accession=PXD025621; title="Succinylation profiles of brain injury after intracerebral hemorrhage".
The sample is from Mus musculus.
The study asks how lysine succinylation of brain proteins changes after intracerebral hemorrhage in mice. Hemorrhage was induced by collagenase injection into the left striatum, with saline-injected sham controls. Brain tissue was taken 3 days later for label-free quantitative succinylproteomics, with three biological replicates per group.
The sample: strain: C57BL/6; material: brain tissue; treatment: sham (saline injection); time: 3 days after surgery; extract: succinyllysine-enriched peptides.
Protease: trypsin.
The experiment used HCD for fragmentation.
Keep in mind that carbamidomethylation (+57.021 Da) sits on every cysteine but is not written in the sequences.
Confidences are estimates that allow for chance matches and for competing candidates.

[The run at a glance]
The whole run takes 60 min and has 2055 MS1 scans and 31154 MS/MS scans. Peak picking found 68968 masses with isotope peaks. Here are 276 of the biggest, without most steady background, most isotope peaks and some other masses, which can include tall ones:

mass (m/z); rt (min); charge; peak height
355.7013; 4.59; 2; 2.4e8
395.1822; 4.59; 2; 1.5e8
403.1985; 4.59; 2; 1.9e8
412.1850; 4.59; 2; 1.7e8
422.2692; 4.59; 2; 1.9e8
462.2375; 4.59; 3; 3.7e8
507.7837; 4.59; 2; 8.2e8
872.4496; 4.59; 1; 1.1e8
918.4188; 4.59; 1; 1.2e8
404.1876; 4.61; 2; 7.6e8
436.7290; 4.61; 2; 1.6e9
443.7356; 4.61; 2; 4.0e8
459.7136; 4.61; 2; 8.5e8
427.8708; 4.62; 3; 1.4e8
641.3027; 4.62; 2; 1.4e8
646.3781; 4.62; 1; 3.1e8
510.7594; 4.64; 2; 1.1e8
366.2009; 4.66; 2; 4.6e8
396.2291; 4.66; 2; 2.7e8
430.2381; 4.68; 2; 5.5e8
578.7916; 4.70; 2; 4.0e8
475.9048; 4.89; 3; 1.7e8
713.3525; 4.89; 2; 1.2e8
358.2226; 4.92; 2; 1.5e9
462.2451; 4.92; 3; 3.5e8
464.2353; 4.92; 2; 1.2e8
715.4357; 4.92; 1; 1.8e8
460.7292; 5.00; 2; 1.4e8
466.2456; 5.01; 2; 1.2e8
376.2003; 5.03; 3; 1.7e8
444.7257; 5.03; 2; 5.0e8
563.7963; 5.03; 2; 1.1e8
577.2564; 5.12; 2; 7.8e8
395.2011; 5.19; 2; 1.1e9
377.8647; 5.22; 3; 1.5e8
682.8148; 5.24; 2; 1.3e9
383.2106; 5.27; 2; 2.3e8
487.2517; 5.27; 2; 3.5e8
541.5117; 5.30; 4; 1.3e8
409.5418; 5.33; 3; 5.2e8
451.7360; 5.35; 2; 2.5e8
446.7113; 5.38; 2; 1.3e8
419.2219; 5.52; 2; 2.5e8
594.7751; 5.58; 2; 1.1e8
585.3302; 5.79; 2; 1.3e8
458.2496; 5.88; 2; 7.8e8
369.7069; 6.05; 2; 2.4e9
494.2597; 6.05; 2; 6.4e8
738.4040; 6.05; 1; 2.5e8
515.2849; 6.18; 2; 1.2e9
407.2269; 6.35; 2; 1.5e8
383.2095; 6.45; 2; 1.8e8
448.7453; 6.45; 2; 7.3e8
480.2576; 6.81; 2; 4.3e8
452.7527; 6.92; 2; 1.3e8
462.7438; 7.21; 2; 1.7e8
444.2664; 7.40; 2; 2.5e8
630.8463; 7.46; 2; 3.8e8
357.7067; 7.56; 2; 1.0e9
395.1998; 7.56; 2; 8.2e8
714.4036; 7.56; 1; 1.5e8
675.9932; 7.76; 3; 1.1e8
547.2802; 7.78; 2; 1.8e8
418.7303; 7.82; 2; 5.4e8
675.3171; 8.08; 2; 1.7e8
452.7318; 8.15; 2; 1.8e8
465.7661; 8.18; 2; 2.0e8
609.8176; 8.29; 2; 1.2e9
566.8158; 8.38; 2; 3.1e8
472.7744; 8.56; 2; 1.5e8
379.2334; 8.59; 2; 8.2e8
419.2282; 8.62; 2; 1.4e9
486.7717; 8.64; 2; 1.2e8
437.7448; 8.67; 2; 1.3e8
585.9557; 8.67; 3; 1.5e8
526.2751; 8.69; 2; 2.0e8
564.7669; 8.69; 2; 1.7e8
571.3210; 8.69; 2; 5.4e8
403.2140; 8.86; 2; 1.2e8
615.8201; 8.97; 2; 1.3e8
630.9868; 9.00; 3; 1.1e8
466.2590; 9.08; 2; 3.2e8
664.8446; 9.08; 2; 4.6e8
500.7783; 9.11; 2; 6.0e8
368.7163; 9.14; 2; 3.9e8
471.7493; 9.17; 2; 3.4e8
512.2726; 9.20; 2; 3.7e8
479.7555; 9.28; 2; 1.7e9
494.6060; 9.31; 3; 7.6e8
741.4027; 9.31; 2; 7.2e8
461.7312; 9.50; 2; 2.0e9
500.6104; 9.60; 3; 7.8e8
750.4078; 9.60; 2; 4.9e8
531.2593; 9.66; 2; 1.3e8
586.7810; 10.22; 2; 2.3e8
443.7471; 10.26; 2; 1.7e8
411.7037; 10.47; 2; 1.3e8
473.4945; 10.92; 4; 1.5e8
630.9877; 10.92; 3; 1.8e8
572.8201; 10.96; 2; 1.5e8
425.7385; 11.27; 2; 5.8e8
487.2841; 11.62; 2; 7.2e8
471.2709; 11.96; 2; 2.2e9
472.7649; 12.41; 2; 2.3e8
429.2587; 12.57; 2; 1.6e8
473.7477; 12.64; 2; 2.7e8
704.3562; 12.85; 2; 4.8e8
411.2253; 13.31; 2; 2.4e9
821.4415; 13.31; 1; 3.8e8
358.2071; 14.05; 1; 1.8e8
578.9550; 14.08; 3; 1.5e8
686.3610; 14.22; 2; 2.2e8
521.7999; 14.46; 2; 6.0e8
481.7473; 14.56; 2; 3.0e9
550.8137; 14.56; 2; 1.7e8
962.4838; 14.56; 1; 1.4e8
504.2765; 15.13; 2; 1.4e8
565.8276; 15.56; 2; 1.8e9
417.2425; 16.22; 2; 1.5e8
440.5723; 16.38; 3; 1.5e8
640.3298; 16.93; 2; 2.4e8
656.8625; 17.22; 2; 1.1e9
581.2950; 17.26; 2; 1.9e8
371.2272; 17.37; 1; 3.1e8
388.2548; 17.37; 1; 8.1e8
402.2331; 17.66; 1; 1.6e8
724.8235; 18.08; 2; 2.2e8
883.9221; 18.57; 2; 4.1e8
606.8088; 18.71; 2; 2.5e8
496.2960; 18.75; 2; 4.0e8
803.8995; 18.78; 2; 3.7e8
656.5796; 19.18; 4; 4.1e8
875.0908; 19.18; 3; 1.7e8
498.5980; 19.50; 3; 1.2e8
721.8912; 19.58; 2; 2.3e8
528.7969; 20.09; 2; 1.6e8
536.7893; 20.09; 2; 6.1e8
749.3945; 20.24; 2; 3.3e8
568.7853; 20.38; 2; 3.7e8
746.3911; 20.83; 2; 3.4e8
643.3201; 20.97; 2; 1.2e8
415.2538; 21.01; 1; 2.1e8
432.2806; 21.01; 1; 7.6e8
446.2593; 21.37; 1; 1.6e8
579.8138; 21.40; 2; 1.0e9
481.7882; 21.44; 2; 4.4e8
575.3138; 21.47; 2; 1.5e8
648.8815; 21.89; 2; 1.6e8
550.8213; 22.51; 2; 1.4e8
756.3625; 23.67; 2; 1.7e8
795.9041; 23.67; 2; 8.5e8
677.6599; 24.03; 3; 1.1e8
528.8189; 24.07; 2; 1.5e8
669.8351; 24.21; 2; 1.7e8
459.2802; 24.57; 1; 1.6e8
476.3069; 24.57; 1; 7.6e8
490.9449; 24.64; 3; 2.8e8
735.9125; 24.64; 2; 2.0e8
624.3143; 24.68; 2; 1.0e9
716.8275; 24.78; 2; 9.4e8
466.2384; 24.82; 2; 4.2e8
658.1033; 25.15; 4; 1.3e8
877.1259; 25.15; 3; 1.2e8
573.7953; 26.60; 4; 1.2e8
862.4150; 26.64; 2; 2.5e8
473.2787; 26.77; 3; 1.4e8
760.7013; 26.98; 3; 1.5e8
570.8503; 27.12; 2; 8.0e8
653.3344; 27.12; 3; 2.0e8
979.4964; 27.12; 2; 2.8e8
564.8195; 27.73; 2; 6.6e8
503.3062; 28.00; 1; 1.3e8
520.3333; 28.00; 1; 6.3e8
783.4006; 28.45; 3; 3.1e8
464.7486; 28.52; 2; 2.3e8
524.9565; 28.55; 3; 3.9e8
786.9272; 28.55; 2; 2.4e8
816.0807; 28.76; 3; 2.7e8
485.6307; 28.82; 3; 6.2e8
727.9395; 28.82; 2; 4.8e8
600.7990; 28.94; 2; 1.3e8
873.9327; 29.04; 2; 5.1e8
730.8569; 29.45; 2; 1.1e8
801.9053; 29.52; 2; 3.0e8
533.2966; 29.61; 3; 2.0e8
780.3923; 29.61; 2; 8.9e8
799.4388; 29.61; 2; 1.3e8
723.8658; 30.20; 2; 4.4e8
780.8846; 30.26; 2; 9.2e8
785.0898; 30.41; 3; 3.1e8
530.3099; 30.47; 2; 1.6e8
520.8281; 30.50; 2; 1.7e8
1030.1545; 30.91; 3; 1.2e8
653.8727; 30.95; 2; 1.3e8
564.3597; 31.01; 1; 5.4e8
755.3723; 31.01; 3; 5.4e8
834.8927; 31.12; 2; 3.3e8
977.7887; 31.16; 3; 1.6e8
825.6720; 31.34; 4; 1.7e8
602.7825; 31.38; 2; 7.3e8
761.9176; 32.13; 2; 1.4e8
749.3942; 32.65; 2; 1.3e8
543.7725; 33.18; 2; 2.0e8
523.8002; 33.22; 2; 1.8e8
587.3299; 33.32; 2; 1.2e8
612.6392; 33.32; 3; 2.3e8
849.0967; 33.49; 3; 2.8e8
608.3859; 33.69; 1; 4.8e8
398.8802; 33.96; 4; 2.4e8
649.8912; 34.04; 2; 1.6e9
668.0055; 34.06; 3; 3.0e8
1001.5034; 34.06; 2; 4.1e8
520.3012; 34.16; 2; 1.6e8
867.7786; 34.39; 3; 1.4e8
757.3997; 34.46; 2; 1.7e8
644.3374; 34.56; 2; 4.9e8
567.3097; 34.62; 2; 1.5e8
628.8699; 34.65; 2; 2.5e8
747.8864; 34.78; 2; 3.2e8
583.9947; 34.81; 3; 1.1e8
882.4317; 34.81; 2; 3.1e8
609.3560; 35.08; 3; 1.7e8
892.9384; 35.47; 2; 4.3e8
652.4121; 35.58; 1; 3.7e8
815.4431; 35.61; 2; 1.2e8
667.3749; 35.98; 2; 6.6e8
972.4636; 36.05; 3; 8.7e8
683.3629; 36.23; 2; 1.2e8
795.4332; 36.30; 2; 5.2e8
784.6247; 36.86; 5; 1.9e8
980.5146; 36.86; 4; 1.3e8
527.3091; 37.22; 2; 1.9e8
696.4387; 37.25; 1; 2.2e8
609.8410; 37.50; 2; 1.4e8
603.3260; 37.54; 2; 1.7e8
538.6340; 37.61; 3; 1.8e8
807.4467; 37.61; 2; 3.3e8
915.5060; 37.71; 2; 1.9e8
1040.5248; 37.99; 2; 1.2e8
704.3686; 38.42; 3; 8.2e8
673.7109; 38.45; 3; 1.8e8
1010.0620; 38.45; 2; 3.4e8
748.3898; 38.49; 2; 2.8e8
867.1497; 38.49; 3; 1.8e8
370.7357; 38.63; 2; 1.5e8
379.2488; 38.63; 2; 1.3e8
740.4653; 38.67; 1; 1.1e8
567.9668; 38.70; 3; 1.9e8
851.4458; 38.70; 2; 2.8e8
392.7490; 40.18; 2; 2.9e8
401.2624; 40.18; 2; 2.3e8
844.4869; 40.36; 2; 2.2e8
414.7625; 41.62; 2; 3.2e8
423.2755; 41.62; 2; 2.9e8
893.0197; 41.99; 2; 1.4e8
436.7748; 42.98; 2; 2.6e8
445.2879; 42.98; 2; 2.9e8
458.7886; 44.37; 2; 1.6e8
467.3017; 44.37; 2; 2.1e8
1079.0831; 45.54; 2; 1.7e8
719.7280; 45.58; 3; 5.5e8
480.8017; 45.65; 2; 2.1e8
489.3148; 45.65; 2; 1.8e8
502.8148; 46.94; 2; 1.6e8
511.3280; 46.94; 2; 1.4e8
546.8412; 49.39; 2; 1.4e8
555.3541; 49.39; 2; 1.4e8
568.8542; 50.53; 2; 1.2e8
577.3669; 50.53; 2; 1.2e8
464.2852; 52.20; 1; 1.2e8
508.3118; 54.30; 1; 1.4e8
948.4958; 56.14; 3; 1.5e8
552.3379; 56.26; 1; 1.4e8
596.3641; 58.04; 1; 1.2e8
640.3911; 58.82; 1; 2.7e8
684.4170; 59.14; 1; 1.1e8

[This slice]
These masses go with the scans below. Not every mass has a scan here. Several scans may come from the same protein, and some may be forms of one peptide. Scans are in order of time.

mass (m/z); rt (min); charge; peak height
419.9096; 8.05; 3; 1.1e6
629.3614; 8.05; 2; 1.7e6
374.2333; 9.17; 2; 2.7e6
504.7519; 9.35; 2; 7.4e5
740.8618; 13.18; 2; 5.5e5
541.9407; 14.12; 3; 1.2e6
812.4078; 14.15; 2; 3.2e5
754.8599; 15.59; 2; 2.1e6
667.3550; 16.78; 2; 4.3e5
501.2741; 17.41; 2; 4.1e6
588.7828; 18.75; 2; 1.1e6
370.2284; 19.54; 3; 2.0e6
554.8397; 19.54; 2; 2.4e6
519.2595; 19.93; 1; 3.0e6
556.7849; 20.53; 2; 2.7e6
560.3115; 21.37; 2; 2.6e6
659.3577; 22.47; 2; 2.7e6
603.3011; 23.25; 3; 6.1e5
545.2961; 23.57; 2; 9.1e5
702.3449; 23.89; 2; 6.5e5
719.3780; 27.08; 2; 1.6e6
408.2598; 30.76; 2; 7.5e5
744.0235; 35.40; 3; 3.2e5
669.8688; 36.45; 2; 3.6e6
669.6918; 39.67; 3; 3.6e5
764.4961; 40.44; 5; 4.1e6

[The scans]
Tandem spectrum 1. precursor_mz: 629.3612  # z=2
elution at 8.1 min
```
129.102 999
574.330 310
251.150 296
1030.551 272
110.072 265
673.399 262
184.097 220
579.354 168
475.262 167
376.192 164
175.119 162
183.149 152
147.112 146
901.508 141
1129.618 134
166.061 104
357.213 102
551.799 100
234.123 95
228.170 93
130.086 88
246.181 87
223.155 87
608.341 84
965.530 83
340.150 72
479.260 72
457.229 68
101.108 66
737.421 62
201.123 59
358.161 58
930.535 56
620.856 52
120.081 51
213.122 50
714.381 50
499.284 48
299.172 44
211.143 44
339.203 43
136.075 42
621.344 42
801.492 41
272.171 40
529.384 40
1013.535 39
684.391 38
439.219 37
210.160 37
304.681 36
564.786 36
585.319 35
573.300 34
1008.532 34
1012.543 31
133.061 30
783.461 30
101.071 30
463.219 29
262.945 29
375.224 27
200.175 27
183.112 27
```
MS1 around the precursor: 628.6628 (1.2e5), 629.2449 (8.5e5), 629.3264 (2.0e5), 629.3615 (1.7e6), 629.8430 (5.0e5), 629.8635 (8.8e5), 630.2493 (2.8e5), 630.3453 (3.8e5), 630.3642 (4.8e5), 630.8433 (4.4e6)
Assignments: 175.119 (y1), 376.192 (y3), 475.262 (y4), 574.330 (y5), 673.399 (y6), 901.508 (y7), 1030.551 (y8), 1129.618 (y9), 228.170 (b2), 357.213 (b3), 585.319 (b4), 684.391 (b5), 783.461 (b6), 1012.543 (y8-18), 210.160 (b2-18), 211.143 (b2-17), 339.203 (b3-18), 101.108 (a1), 200.175 (a2), 439.219 (int. VEK(+100.02)-18), 457.229 (int. VEK(+100.02))
Interpretation: KVEK(+100.02)VVVSNR (confident, 99%)
Protein: Heat shock protein HSP 90-alpha (Hsp90aa1, P07901)

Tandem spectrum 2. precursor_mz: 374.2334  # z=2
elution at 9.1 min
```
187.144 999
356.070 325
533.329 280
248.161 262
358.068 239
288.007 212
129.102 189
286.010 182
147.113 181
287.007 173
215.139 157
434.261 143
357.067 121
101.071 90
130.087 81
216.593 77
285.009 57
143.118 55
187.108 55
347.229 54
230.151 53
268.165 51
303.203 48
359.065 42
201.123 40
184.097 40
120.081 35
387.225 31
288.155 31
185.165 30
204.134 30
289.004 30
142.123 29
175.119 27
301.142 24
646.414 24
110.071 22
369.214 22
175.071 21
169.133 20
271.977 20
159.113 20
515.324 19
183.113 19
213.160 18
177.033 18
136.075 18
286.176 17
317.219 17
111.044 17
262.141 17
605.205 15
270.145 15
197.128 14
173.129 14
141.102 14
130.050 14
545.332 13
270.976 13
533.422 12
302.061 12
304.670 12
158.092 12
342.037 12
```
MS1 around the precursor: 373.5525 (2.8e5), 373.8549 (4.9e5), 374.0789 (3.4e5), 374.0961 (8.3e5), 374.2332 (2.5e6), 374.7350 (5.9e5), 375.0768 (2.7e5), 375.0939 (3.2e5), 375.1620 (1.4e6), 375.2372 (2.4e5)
Assignments: 147.113 (y1), 248.161 (y2), 347.229 (y3), 434.261 (y4), 533.329 (y5), 646.414 (y6), 215.139 (b2), 129.102 (y1-18), 130.087 (y1-17), 230.151 (y2-18), 515.324 (y5-18), 197.128 (b2-18), 187.144 (a2), 159.113 (int. VS-28), 173.129 (int. VT-28), 183.113 (int. VT-18), 185.165 (int. LV-28), 187.108 (int. VS), 201.123 (int. VT), 213.160 (int. LV), 268.165 (int. VSV-18), 270.145 (int. SVT-18), 286.176 (int. VSV), 288.155 (int. SVT), 387.225 (int. VSVT)
Interpretation: TLVSVTK (confident, 98%)
Protein: Heat shock protein HSP 90-alpha (Hsp90aa1, P07901)

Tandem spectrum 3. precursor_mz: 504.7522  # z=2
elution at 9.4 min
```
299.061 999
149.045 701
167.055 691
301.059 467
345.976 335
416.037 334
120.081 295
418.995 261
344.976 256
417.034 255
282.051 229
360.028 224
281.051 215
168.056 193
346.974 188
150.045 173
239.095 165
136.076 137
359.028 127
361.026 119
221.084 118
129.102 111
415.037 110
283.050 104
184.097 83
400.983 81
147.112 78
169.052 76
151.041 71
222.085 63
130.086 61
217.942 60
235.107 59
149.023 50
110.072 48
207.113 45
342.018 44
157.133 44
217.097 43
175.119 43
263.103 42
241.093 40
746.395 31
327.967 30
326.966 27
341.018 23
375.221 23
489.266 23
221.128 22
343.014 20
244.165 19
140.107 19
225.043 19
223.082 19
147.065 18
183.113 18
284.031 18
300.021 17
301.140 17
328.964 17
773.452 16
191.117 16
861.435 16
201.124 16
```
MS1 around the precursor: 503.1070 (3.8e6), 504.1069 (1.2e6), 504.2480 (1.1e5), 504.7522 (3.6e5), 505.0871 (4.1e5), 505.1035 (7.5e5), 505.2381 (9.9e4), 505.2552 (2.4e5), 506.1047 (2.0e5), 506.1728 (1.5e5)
Assignments: 147.112 (y1), 375.221 (y2), 489.266 (y3), 746.395 (y6), 861.435 (y7), 263.103 (b2), 129.102 (y1-18), 130.086 (y1-17), 235.107 (a2), 120.081 (Imm-F)
Interpretation: FDSGLNK(+100.02)K (leaning, 70%)
Protein: Sodium/potassium-transporting ATPase subunit beta-3 (Atp1b3, P97370), if the peptide is right

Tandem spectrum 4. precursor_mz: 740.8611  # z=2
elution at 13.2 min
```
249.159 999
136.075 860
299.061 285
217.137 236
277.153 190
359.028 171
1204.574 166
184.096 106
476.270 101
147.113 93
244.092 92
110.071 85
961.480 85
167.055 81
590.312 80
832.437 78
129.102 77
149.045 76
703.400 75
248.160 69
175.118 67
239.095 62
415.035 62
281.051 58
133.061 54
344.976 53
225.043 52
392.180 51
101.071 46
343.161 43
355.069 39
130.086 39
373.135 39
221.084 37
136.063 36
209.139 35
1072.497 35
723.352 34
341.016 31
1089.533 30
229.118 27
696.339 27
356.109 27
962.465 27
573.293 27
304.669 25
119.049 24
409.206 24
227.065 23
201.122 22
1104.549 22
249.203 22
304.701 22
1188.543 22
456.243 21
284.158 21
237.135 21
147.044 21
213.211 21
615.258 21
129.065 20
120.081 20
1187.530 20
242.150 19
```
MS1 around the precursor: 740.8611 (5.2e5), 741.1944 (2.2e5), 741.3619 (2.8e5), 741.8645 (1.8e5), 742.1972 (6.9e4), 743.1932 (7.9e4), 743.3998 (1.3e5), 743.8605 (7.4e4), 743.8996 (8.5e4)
Assignments: 147.113 (y1), 248.160 (y2), 476.270 (y3), 590.312 (y4), 703.400 (y5), 832.437 (y6), 961.480 (y7), 1089.533 (y8), 1204.574 (y9), 277.153 (b2), 392.180 (b3), 129.102 (y1-18), 130.086 (y1-17), 573.293 (y4-17), 1187.530 (y9-17), 249.159 (a2), 201.122 (int. ID-28), 229.118 (int. ID), 244.092 (int. DQ), 343.161 (int. NK(+100.02)), 373.135 (int. DQE), 456.243 (int. LNK(+100.02)), 101.071 (Imm-Q), 136.075 (Imm-Y), 1188.543 (y9-17 M+1)
Interpretation: YIDQEELNK(+100.02)TK (fairly confident, 90%)
Protein: Heat shock protein HSP 90-alpha (Hsp90aa1, P07901) (or a close relative)

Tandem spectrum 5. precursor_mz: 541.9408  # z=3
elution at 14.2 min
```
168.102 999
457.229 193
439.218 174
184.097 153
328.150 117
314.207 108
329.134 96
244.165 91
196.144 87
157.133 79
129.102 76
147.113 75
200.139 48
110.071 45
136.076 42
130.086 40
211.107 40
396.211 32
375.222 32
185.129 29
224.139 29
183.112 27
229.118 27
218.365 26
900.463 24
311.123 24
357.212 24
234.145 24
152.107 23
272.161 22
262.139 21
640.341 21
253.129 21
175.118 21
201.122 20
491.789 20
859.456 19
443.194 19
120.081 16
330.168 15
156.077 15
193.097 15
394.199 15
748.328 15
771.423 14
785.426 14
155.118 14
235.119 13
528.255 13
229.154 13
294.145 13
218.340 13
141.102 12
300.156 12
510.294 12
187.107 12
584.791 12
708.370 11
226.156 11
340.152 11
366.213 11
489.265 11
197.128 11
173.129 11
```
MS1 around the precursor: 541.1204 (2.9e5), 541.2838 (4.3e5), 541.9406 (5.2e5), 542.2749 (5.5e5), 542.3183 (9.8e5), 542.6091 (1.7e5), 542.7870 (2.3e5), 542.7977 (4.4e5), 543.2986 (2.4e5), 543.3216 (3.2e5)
Assignments: 175.118 (y1), 748.328 (y6), 443.194 (y7^2+), 528.255 (y9^2+), 584.791 (y10^2+), 211.107 (b2-17), 439.218 (b3-17), 859.456 (b7-17), 200.139 (a2), 110.071 (Imm-H)
Interpretation: NIK(+100.02)LGIHEDSQNR (fairly confident, 90%)
Protein: Heat shock protein HSP 90-alpha (Hsp90aa1, P07901)

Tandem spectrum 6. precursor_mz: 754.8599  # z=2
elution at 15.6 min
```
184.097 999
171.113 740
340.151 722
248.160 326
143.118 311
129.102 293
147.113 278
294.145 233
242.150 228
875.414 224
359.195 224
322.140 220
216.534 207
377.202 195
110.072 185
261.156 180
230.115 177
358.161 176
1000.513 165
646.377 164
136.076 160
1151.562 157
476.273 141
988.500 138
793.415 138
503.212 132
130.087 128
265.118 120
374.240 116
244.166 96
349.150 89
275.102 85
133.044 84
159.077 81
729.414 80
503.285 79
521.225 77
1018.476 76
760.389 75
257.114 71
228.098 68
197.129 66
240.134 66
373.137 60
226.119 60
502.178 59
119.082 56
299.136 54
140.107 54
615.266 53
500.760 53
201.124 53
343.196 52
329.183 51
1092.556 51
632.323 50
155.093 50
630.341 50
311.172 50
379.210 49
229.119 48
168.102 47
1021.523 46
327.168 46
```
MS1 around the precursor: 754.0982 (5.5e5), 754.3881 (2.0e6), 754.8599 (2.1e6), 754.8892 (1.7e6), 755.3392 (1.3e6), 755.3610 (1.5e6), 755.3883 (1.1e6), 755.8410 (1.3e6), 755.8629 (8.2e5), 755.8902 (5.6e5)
Assignments: 147.113 (y1), 261.156 (y2), 374.240 (y3), 503.285 (y4), 632.323 (y5), 760.389 (y6), 875.414 (y7), 988.500 (y8), 1151.562 (y9), 358.161 (b2), 521.225 (b3), 129.102 (y1-18), 130.087 (y1-17), 340.151 (b2-18), 503.212 (b3-18), 373.137 (int. DQE), 502.178 (int. DQEE), 136.076 (Imm-Y)
Interpretation: EK(+100.02)YIDQEELNK (confident, 99%)
Protein: Heat shock protein HSP 90-alpha (Hsp90aa1, P07901) (or a close relative)

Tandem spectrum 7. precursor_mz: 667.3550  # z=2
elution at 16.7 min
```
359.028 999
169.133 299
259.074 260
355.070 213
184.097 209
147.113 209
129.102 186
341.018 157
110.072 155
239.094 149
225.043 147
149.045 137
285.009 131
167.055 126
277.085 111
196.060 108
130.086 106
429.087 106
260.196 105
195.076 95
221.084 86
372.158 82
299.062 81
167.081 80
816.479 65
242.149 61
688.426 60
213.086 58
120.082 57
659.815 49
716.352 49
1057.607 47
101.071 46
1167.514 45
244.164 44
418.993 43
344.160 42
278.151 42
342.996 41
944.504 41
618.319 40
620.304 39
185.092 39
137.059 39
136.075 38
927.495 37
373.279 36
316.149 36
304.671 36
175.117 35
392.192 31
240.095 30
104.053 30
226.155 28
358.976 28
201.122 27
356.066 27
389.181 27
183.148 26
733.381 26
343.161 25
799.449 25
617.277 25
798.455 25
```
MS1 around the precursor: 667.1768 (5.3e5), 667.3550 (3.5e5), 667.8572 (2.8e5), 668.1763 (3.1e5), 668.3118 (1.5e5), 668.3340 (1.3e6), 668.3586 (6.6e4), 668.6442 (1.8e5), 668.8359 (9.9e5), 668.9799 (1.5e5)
Assignments: 147.113 (y1), 260.196 (y2), 373.279 (y3), 688.426 (y5), 816.479 (y6), 277.085 (b2), 129.102 (y1-18), 130.086 (y1-17), 799.449 (y6-17), 213.086 (b2-64), 259.074 (b2-18), 372.158 (b3-18), 101.071 (Imm-Q), 104.053 (Imm-M)
Interpretation: EM(+15.99)LQQSK(+100.02)ILK (confident, 99%)
Protein: Heat shock protein HSP 90-alpha (Hsp90aa1, P07901) (or a close relative)

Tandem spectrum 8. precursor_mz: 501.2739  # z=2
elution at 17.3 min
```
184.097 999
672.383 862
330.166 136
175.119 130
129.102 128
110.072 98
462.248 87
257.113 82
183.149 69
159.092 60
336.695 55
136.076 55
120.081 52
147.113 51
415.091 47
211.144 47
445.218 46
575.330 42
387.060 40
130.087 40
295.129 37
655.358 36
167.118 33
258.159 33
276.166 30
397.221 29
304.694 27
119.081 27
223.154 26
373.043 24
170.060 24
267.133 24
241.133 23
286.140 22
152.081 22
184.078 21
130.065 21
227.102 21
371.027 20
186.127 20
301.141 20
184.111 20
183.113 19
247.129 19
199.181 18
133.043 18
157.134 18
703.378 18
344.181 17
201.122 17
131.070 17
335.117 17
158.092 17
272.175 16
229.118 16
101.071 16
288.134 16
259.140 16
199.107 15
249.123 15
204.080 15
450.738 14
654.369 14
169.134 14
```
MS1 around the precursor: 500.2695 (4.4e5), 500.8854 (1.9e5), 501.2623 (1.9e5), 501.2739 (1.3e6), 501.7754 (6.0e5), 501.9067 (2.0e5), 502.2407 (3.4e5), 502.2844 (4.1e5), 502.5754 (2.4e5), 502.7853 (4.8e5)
Assignments: 175.119 (y1), 276.166 (y2), 462.248 (y3), 575.330 (y4), 672.383 (y5), 336.695 (y5^2+), 330.166 (b2), 158.092 (y1-17), 258.159 (y2-18), 259.140 (y2-17), 445.218 (y3-17), 654.369 (y5-18), 655.358 (y5-17), 397.221 (int. PIW), 159.092 (Imm-W)
Interpretation: TK(+100.02)PIWTR (confident, 99%)
Protein: Heat shock protein HSP 90-alpha (Hsp90aa1, P07901) (or a close relative)

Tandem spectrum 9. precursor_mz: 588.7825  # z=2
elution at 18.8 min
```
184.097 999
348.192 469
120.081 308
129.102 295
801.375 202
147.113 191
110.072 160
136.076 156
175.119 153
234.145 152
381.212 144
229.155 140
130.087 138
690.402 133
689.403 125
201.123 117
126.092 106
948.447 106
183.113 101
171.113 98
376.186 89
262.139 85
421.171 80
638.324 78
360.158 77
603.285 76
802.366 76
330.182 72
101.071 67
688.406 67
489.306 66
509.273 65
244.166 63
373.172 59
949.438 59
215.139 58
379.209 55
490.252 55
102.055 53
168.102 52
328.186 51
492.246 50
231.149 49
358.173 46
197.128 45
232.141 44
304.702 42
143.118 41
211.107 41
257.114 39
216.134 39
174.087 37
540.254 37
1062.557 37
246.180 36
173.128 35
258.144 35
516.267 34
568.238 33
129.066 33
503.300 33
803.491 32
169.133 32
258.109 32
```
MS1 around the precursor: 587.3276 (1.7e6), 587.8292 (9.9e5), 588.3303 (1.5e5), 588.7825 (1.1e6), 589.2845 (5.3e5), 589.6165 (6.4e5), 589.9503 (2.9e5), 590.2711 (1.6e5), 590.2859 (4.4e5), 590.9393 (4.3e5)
Assignments: 147.113 (y1), 234.145 (y2), 381.212 (y3), 509.273 (y4), 801.375 (y6), 948.447 (y7), 376.186 (b2), 129.102 (y1-18), 130.087 (y1-17), 216.134 (y2-18), 492.246 (y4-17), 358.173 (b2-18), 201.123 (a1), 348.192 (a2), 421.171 (int. YEQ), 568.238 (int. FYEQ), 101.071 (Imm-Q), 102.055 (Imm-E), 120.081 (Imm-F), 136.076 (Imm-Y)
Interpretation: K(+100.02)FYEQFSK (confident, 99%)
Protein: Heat shock protein HSP 90-alpha (Hsp90aa1, P07901)

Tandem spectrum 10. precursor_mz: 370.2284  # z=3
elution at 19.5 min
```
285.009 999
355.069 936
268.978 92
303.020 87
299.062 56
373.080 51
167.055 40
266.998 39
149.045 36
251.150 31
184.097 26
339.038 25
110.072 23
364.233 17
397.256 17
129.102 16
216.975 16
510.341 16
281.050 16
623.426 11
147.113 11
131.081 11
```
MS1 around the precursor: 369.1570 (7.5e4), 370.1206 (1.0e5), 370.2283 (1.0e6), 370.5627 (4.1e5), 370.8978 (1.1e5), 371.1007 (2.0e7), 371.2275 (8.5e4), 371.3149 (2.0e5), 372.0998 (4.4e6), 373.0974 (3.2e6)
Assignments: 147.113 (y1), 397.256 (y3), 510.341 (y4), 623.426 (y5), 129.102 (y1-18), 131.081 (a2), 110.072 (Imm-H)
Interpretation: GTK(+100.02)VILHLK (fairly confident, 90%)
Protein: Heat shock protein HSP 90-alpha (Hsp90aa1, P07901) (or a close relative)

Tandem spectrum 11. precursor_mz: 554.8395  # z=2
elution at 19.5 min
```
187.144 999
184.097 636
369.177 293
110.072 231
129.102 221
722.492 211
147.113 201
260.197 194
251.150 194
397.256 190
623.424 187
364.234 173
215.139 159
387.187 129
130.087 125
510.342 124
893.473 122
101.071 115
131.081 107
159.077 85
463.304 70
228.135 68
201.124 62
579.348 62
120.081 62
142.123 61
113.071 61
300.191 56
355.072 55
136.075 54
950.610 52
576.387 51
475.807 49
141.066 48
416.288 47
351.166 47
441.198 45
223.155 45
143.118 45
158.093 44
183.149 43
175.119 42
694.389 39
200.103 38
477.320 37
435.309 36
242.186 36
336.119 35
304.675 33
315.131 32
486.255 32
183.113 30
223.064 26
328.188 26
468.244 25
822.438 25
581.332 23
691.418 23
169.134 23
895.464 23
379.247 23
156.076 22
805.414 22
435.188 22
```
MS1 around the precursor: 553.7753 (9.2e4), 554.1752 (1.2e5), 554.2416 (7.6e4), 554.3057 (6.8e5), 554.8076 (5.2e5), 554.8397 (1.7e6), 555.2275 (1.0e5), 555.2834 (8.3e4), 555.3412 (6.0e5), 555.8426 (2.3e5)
Same neutral mass as scan 10, in a different charge state and at about the same time. Recurring here: that scan's y1, y3, y4 and y5.
Assignments: 147.113 (y1), 260.197 (y2), 397.256 (y3), 510.342 (y4), 623.424 (y5), 722.492 (y6), 950.610 (y7), 475.807 (y7^2+), 159.077 (b2), 387.187 (b3), 486.255 (b4), 129.102 (y1-18), 130.087 (y1-17), 242.186 (y2-18), 379.247 (y3-18), 141.066 (b2-18), 369.177 (b3-18), 468.244 (b4-18), 581.332 (b5-18), 131.081 (a2), 364.234 (int. ILH), 463.304 (int. VILH), 477.320 (int. ILHL), 110.072 (Imm-H)
Interpretation: GTK(+100.02)VILHLK (confident, 99%)
Protein: Heat shock protein HSP 90-alpha (Hsp90aa1, P07901) (or a close relative)
Another precursor seems to contribute: TIAQDYGVLK, 2+, precursor 554.31. Ions: 215.139 (b2), 416.288 (y4), 579.348 (y5), 822.438 (y7), 893.473 (y8)

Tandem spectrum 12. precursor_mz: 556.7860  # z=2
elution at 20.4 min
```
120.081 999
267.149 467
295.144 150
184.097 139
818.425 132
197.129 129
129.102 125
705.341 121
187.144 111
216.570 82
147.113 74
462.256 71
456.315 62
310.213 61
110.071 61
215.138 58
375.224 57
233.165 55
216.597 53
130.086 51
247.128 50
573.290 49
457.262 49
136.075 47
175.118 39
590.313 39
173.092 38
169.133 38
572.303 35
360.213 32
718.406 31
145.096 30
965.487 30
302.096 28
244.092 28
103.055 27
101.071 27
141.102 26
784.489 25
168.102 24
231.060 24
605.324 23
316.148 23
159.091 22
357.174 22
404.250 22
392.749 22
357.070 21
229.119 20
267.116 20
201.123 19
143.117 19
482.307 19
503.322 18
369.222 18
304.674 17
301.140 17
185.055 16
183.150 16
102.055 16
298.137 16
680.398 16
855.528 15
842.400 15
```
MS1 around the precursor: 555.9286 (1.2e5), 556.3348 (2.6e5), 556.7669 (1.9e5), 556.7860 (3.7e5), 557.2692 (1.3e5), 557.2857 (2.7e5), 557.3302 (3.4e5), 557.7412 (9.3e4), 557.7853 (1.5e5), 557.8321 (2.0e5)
Assignments: 147.113 (y1), 375.224 (y2), 462.256 (y3), 590.313 (y4), 705.341 (y5), 818.425 (y6), 965.487 (y7), 295.144 (b2), 129.102 (y1-18), 130.086 (y1-17), 572.303 (y4-18), 573.290 (y4-17), 267.149 (a2), 201.123 (int. ID-28), 229.119 (int. ID), 244.092 (int. DQ), 316.148 (int. SK(+100.02)), 357.174 (int. IDQ), 101.071 (Imm-Q), 120.081 (Imm-F)
Interpretation: FFIDQSK(+100.02)K (confident, 99%)
Protein: Heat shock protein 75 kDa, mitochondrial (Trap1, Q9CQN1)

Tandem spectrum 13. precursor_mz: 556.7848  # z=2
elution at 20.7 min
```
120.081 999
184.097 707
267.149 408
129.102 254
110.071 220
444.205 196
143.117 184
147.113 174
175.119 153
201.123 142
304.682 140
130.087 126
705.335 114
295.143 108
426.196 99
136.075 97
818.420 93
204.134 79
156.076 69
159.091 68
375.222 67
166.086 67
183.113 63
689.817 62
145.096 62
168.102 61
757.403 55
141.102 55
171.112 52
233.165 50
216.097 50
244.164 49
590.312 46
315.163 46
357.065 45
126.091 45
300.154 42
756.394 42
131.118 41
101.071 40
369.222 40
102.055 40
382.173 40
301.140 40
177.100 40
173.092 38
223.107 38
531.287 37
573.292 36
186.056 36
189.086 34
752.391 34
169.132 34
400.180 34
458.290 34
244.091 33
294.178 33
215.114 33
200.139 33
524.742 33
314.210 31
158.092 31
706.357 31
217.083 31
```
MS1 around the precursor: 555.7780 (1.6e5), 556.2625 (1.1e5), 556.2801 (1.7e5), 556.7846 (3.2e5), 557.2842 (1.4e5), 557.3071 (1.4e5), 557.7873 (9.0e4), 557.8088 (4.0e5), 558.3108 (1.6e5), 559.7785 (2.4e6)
Same precursor as scan 12 and at about the same time. Shared peaks include that scan's b2, y1, y2, y4, y5 and y6.
Assignments: 147.113 (y1), 375.222 (y2), 590.312 (y4), 705.335 (y5), 818.420 (y6), 295.143 (b2), 129.102 (y1-18), 130.087 (y1-17), 267.149 (a2), 426.196 (int. QSK(+100.02)-18), 444.205 (int. QSK(+100.02)), 101.071 (Imm-Q), 120.081 (Imm-F)
Interpretation: FFIDQSK(+100.02)K (confident, 98%)
Protein: Heat shock protein 75 kDa, mitochondrial (Trap1, Q9CQN1)

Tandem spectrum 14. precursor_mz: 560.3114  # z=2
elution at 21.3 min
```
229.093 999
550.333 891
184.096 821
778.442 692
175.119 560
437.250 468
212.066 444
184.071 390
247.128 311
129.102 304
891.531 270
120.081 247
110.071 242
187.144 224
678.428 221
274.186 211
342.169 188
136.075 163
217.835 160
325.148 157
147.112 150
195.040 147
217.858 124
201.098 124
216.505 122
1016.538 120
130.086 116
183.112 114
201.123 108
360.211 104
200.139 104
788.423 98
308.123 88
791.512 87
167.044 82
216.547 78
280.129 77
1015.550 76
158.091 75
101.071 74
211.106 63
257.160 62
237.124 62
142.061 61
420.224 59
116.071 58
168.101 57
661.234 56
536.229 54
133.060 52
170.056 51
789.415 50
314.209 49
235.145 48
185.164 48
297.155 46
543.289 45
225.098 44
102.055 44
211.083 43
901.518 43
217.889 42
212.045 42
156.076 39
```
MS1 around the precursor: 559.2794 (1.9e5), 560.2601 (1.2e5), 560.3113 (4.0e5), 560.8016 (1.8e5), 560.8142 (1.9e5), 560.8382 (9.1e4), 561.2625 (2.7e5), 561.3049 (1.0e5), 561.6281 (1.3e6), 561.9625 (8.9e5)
Assignments: 175.119 (y1), 274.186 (y2), 437.250 (y3), 550.333 (y4), 778.442 (y5), 891.531 (y6), 229.093 (b2), 158.091 (y1-17), 257.160 (y2-17), 420.224 (y3-17), 211.083 (b2-18), 212.066 (b2-17), 325.148 (b3-17), 201.098 (a2), 136.075 (Imm-Y)
Interpretation: NNIK(+100.02)LYVR (confident, 99%)
Protein: Heat shock protein HSP 90-alpha (Hsp90aa1, P07901) (or a close relative)

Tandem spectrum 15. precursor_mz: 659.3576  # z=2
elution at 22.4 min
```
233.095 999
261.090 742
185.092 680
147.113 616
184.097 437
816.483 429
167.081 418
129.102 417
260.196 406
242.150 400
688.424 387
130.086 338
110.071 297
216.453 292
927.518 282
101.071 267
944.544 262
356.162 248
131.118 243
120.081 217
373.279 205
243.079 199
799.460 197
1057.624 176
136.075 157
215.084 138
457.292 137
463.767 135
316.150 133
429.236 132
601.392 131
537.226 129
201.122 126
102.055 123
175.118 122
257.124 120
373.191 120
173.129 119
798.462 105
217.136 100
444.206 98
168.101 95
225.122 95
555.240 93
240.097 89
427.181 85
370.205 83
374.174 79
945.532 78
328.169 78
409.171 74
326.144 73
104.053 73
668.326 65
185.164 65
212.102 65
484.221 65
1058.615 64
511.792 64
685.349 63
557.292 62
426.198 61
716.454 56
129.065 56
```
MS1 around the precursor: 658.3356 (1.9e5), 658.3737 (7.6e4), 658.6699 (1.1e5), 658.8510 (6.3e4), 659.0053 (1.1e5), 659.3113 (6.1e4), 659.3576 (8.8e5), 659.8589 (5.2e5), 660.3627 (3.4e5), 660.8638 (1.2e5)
Relative to scan 7, this peptide measures about 15.99 Da lighter. Recurring here: scan 7's y1, y2, y3, y5 and y6. Shifted by that mass: that scan's b2 to 261.090.
Assignments: 147.113 (y1), 260.196 (y2), 373.279 (y3), 601.392 (y4), 688.424 (y5), 816.483 (y6), 944.544 (y7), 1057.624 (y8), 261.090 (b2), 374.174 (b3), 129.102 (y1-18), 130.086 (y1-17), 799.460 (y6-17), 927.518 (y7-17), 463.767 (y7-18^2+), 243.079 (b2-18), 356.162 (b3-18), 484.221 (b4-18), 102.055 (a1), 233.095 (a2), 242.150 (int. LQ), 257.124 (int. QQ), 316.150 (int. SK(+100.02)), 370.205 (int. LQQ), 373.191 (int. MLQ), 426.198 (int. QSK(+100.02)-18), 429.236 (int. SK(+100.02)I), 444.206 (int. QSK(+100.02)), 557.292 (int. QSK(+100.02)I), 101.071 (Imm-Q), 104.053 (Imm-M)
Interpretation: EMLQQSK(+100.02)ILK (confident, 99%)
Protein: Heat shock protein HSP 90-alpha (Hsp90aa1, P07901) (or a close relative)

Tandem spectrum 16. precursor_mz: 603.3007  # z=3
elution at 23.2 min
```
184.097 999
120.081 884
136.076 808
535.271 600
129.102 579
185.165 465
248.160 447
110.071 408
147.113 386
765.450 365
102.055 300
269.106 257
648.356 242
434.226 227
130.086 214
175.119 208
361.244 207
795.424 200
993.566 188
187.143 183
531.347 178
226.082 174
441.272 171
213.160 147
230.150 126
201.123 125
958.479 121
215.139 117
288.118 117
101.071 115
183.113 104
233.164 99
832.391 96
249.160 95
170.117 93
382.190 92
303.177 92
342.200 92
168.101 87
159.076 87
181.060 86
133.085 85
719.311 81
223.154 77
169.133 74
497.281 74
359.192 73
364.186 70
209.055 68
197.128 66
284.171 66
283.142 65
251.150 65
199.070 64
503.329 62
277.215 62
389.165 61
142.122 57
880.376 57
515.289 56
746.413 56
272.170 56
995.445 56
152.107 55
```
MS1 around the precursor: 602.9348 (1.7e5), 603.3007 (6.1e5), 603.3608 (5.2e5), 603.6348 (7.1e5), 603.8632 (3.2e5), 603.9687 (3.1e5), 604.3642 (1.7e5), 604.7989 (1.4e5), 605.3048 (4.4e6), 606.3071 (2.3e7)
Assignments: 147.113 (y1), 248.160 (y2), 434.226 (y4), 535.271 (y5), 648.356 (y6), 795.424 (y7), 958.479 (y8), 129.102 (y1-18), 130.086 (y1-17), 230.150 (y2-18), 359.192 (y3-18), 226.082 (b2-18), 719.311 (b5-18), 832.391 (b6-18), 102.055 (a1), 159.076 (int. TG), 187.143 (int. IT-28), 197.128 (int. IT-18), 215.139 (int. IT), 223.154 (int. HI-28), 251.150 (int. HI), 288.118 (int. TGE), 389.165 (int. TGET), 101.071 (Imm-Q), 110.071 (Imm-H), 120.081 (Imm-F), 136.076 (Imm-Y)
Interpretation: ENQK(+100.02)HIYFITGETK (confident, 99%)
Protein: Heat shock protein HSP 90-alpha (Hsp90aa1, P07901)

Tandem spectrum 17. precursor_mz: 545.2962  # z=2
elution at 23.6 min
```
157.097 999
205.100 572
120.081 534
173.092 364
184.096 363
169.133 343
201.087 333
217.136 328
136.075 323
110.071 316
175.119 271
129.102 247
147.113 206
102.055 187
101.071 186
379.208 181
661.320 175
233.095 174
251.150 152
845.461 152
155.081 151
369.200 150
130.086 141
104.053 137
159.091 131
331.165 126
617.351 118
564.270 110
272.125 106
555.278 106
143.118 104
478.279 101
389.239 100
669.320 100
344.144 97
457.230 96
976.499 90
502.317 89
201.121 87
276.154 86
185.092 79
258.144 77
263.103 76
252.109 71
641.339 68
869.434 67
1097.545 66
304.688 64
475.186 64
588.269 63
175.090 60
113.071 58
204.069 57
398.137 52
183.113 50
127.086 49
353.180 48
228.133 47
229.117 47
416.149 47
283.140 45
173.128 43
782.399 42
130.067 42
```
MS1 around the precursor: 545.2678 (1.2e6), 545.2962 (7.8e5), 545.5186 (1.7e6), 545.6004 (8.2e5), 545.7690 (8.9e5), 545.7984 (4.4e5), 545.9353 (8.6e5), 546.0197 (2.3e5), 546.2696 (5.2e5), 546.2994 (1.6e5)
Assignments: 147.113 (y1), 276.154 (y2), 389.239 (y3), 502.317 (y4), 617.351 (y5), 845.461 (y6), 976.499 (y7), 588.269 (b4), 129.102 (y1-18), 130.086 (y1-17), 258.144 (y2-18), 217.136 (a2), 102.055 (Imm-E), 104.053 (Imm-M)
Interpretation: IMK(+100.02)DILEK (confident, 99%)
Protein: Heat shock protein HSP 90-alpha (Hsp90aa1, P07901)

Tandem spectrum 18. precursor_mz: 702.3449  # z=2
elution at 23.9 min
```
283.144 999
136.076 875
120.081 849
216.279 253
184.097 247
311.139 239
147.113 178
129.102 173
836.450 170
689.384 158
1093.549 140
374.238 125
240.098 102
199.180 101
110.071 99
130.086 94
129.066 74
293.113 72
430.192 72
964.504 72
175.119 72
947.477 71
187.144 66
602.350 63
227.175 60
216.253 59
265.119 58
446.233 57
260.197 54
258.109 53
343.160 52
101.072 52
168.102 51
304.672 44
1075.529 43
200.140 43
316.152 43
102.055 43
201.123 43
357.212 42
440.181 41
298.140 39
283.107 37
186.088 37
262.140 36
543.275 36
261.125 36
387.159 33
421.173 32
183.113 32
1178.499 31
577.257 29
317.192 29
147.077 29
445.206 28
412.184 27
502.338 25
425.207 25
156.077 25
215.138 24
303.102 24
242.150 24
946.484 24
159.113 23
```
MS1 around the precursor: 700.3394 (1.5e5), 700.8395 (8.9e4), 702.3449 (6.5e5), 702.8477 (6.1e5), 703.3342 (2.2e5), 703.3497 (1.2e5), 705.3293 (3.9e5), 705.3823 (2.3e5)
Assignments: 147.113 (y1), 260.197 (y2), 374.238 (y3), 602.350 (y4), 689.384 (y5), 836.450 (y6), 964.504 (y7), 1093.549 (y8), 311.139 (b2), 440.181 (b3), 129.102 (y1-18), 130.086 (y1-17), 357.212 (y3-17), 947.477 (y7-17), 1075.529 (y8-18), 283.144 (a2), 412.184 (a3), 240.098 (int. EQ-18), 258.109 (int. EQ), 265.119 (int. YE-28), 293.113 (int. YE), 298.140 (int. SK(+100.02)-18), 316.152 (int. SK(+100.02)), 343.160 (int. K(+100.02)N), 421.173 (int. YEQ), 430.192 (int. SK(+100.02)N), 543.275 (int. SK(+100.02)NI), 577.257 (int. FSK(+100.02)N), 101.072 (Imm-Q), 102.055 (Imm-E), 120.081 (Imm-F), 136.076 (Imm-Y)
Interpretation: FYEQFSK(+100.02)NIK (confident, 99%)
Protein: Heat shock protein HSP 90-alpha (Hsp90aa1, P07901)

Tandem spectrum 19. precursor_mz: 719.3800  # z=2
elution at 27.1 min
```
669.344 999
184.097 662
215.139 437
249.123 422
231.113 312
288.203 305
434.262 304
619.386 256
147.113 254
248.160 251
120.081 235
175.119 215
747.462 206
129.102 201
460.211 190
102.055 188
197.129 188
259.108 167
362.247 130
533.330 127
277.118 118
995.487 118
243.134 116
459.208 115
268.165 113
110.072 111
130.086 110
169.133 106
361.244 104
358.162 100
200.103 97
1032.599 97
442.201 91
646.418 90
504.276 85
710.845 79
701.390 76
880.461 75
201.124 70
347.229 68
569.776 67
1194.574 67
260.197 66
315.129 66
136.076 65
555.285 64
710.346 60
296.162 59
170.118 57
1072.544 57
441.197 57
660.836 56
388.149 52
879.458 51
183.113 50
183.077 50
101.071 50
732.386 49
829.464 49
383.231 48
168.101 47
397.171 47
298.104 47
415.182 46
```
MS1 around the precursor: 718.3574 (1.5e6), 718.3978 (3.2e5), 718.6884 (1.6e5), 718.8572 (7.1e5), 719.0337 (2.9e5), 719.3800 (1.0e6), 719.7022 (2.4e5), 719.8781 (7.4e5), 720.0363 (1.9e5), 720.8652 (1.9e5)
Against scan 2, the neutral mass is about 690.29 Da heavier. Recurring here: that scan's y1, y2, y3, y4, y5 and y6.
Assignments: 147.113 (y1), 248.160 (y2), 347.229 (y3), 434.262 (y4), 533.330 (y5), 646.418 (y6), 747.462 (y7), 1032.599 (y9), 277.118 (b2), 129.102 (y1-18), 130.086 (y1-17), 259.108 (b2-18), 388.149 (b3-18), 102.055 (a1), 249.123 (a2), 397.171 (int. EGK(+100.02)-18), 415.182 (int. EGK(+100.02)), 120.081 (Imm-F)
Interpretation: EFEGK(+100.02)TLVSVTK (confident, 99%)
Protein: Heat shock protein HSP 90-alpha (Hsp90aa1, P07901)

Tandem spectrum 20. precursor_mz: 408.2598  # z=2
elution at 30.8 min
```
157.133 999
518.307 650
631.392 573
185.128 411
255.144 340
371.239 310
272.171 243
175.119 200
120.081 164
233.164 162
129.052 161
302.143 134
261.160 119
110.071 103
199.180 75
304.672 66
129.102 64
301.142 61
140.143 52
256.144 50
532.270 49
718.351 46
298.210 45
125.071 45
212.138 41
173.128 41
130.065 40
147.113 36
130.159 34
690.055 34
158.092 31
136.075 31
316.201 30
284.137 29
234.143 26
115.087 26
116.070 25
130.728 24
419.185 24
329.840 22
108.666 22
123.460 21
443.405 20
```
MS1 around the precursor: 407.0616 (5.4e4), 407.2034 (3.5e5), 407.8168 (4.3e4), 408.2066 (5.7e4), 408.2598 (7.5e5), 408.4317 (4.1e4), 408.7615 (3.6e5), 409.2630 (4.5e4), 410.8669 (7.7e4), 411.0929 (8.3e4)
Assignments: 175.119 (y1), 272.171 (y2), 371.239 (y3), 518.307 (y4), 631.392 (y5), 316.201 (y5^2+), 185.128 (b2), 298.210 (b3), 158.092 (y1-17), 255.144 (y2-17), 157.133 (a2), 233.164 (int. LF-28), 261.160 (int. LF), 120.081 (Imm-F)
Interpretation: ALLFVPR (fairly confident, 85%)
Protein: Heat shock protein HSP 90-alpha (Hsp90aa1, P07901)

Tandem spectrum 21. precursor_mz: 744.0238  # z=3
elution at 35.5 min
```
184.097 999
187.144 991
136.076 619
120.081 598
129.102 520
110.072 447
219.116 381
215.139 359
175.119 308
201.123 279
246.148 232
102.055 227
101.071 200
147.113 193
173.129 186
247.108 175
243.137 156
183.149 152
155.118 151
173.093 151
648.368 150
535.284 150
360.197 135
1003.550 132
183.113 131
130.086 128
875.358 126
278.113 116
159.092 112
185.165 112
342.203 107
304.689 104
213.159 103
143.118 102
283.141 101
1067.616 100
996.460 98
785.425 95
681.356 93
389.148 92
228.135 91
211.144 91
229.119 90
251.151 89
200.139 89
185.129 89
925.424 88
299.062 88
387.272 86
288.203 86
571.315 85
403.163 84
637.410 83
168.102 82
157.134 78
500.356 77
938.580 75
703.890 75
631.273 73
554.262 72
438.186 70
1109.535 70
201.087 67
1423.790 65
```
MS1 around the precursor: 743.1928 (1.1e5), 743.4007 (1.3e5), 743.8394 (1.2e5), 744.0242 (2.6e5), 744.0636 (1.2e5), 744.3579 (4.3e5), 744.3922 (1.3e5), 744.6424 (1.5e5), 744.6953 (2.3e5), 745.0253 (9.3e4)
Assignments: 147.113 (y1), 681.356 (y5), 925.424 (y7), 996.460 (y8), 1109.535 (y9), 389.148 (b2), 631.273 (b4), 129.102 (y1-18), 130.086 (y1-17), 201.123 (a1), 403.163 (int. CLE), 102.055 (Imm-E), 120.081 (Imm-F), 136.076 (Imm-Y)
Interpretation: K(+100.02)CLELFTELAEDKENYK (fairly confident, 90%)
Protein: Heat shock protein HSP 90-alpha (Hsp90aa1, P07901)

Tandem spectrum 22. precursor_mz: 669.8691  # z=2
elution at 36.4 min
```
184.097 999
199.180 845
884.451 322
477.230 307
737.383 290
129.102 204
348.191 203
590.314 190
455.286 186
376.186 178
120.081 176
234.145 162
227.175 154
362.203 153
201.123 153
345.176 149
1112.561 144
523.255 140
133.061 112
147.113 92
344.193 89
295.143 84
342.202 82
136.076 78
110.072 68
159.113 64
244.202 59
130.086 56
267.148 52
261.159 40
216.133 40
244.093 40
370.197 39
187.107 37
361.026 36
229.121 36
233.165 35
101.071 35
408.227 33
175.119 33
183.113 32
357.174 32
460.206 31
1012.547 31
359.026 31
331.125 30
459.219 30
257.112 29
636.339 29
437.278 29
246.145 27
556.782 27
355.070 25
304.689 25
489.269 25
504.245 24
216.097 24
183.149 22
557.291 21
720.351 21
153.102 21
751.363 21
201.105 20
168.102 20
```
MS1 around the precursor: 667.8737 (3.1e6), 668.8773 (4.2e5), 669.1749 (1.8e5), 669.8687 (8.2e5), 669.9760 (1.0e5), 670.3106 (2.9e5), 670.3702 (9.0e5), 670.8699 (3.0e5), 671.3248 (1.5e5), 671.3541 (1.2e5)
Assignments: 147.113 (y1), 234.145 (y2), 362.203 (y3), 477.230 (y4), 590.314 (y5), 737.383 (y6), 884.451 (y7), 1112.561 (y8), 556.782 (y8^2+), 227.175 (b2), 455.286 (b3), 489.269 (b7^2+), 129.102 (y1-18), 130.086 (y1-17), 216.133 (y2-18), 344.193 (y3-18), 345.176 (y3-17), 459.219 (y4-18), 460.206 (y4-17), 720.351 (y6-17), 437.278 (b3-18), 199.180 (a2), 216.097 (int. QS), 233.165 (int. FI-28), 244.093 (int. DQ), 261.159 (int. FI), 267.148 (int. FF-28), 295.143 (int. FF), 331.125 (int. DQS), 342.202 (int. IK(+100.02)), 348.191 (int. K(+100.02)F-28), 357.174 (int. IDQ), 376.186 (int. K(+100.02)F), 408.227 (int. FFI), 504.245 (int. FIDQ), 523.255 (int. K(+100.02)FF), 636.339 (int. IK(+100.02)FF), 101.071 (Imm-Q), 120.081 (Imm-F)
Interpretation: LIK(+100.02)FFIDQSK (confident, 99%)
Protein: Heat shock protein 75 kDa, mitochondrial (Trap1, Q9CQN1)

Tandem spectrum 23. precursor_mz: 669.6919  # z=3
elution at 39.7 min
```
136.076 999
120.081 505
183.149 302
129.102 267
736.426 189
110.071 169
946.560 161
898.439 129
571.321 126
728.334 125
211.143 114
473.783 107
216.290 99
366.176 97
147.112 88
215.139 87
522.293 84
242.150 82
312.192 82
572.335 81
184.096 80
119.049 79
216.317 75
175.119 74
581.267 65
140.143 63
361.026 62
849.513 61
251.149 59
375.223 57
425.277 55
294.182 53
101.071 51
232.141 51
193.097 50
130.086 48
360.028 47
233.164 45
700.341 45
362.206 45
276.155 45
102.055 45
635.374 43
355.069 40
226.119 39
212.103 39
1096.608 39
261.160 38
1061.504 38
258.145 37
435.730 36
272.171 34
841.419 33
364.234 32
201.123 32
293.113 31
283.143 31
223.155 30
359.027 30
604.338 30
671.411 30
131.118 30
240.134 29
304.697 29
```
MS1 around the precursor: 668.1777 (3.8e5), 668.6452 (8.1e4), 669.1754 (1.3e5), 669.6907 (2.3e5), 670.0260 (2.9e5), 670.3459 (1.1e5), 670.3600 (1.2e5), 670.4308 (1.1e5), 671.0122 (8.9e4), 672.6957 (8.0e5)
Assignments: 147.112 (y1), 276.155 (y2), 375.223 (y3), 522.293 (y4), 635.374 (y5), 736.426 (y6), 849.513 (y7), 946.560 (y8), 473.783 (y8^2+), 366.176 (b2), 581.267 (b4), 728.334 (b5), 841.419 (b6), 898.439 (b7), 1061.504 (b8), 129.102 (y1-18), 130.086 (y1-17), 258.145 (y2-18), 201.123 (a1), 700.341 (a5), 183.149 (int. PI-28), 211.143 (int. PI), 215.139 (int. IT), 233.164 (int. FI-28), 261.160 (int. FI), 294.182 (int. PIT-18), 312.192 (int. PIT), 362.206 (int. TLF), 425.277 (int. PITL), 671.411 (int. PITLFV), 101.071 (Imm-Q), 102.055 (Imm-E), 110.071 (Imm-H), 120.081 (Imm-F), 136.076 (Imm-Y)
Interpretation: K(+100.02)HSQFIGYPITLFVEK (confident, 99%)
Protein: Heat shock protein HSP 90-alpha (Hsp90aa1, P07901)

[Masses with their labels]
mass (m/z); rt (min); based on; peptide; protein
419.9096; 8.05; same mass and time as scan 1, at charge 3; KVEK(+100.02)VVVSNR; Hsp90aa1
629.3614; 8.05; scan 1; KVEK(+100.02)VVVSNR; Hsp90aa1
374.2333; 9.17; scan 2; TLVSVTK; Hsp90aa1
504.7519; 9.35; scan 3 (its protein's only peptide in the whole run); FDSGLNK(+100.02)K (uncertain); Atp1b3, if the peptide is right (rests on one peptide)
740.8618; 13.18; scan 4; YIDQEELNK(+100.02)TK; Hsp90aa1 (or a close relative)
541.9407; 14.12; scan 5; NIK(+100.02)LGIHEDSQNR; Hsp90aa1
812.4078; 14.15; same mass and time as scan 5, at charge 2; NIK(+100.02)LGIHEDSQNR; Hsp90aa1
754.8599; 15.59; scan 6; EK(+100.02)YIDQEELNK; Hsp90aa1 (or a close relative)
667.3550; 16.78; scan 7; EM(+15.99)LQQSK(+100.02)ILK; Hsp90aa1 (or a close relative)
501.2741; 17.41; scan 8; TK(+100.02)PIWTR; Hsp90aa1 (or a close relative)
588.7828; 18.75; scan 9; K(+100.02)FYEQFSK; Hsp90aa1
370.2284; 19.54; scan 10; GTK(+100.02)VILHLK; Hsp90aa1 (or a close relative)
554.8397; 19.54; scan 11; GTK(+100.02)VILHLK; Hsp90aa1 (or a close relative)
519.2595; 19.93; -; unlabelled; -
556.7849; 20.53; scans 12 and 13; FFIDQSK(+100.02)K; Trap1
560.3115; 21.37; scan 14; NNIK(+100.02)LYVR; Hsp90aa1 (or a close relative)
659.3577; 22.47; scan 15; EMLQQSK(+100.02)ILK; Hsp90aa1 (or a close relative)
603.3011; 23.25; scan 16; ENQK(+100.02)HIYFITGETK; Hsp90aa1
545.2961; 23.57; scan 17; IMK(+100.02)DILEK; Hsp90aa1
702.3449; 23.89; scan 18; FYEQFSK(+100.02)NIK; Hsp90aa1
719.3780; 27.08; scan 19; EFEGK(+100.02)TLVSVTK; Hsp90aa1
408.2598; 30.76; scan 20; ALLFVPR; Hsp90aa1
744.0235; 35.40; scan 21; K(+100.02)CLELFTELAEDKENYK; Hsp90aa1
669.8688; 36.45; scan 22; LIK(+100.02)FFIDQSK; Trap1
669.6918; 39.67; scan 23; K(+100.02)HSQFIGYPITLFVEK; Hsp90aa1
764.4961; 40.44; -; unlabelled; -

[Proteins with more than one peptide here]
- Scans 1, 2, 4, 5, 6, 7, 8, 9, 10, 11, 14, 15, 16, 17, 18, 19, 20, 21 and 23: 17 peptides of Heat shock protein HSP 90-alpha (Hsp90aa1, P07901). These scans cover residues 183-191, 209-224, 283-300, 340-346, 360-367, 402-411, 420-457, 487-500, 536-547 and 575-592 of its 733 residues. 6 of the peptides could also come from a close relative.
- Scans 12, 13 and 22: 2 peptides of Heat shock protein 75 kDa, mitochondrial (Trap1, Q9CQN1). These scans cover residues 424-434 of its 706 residues.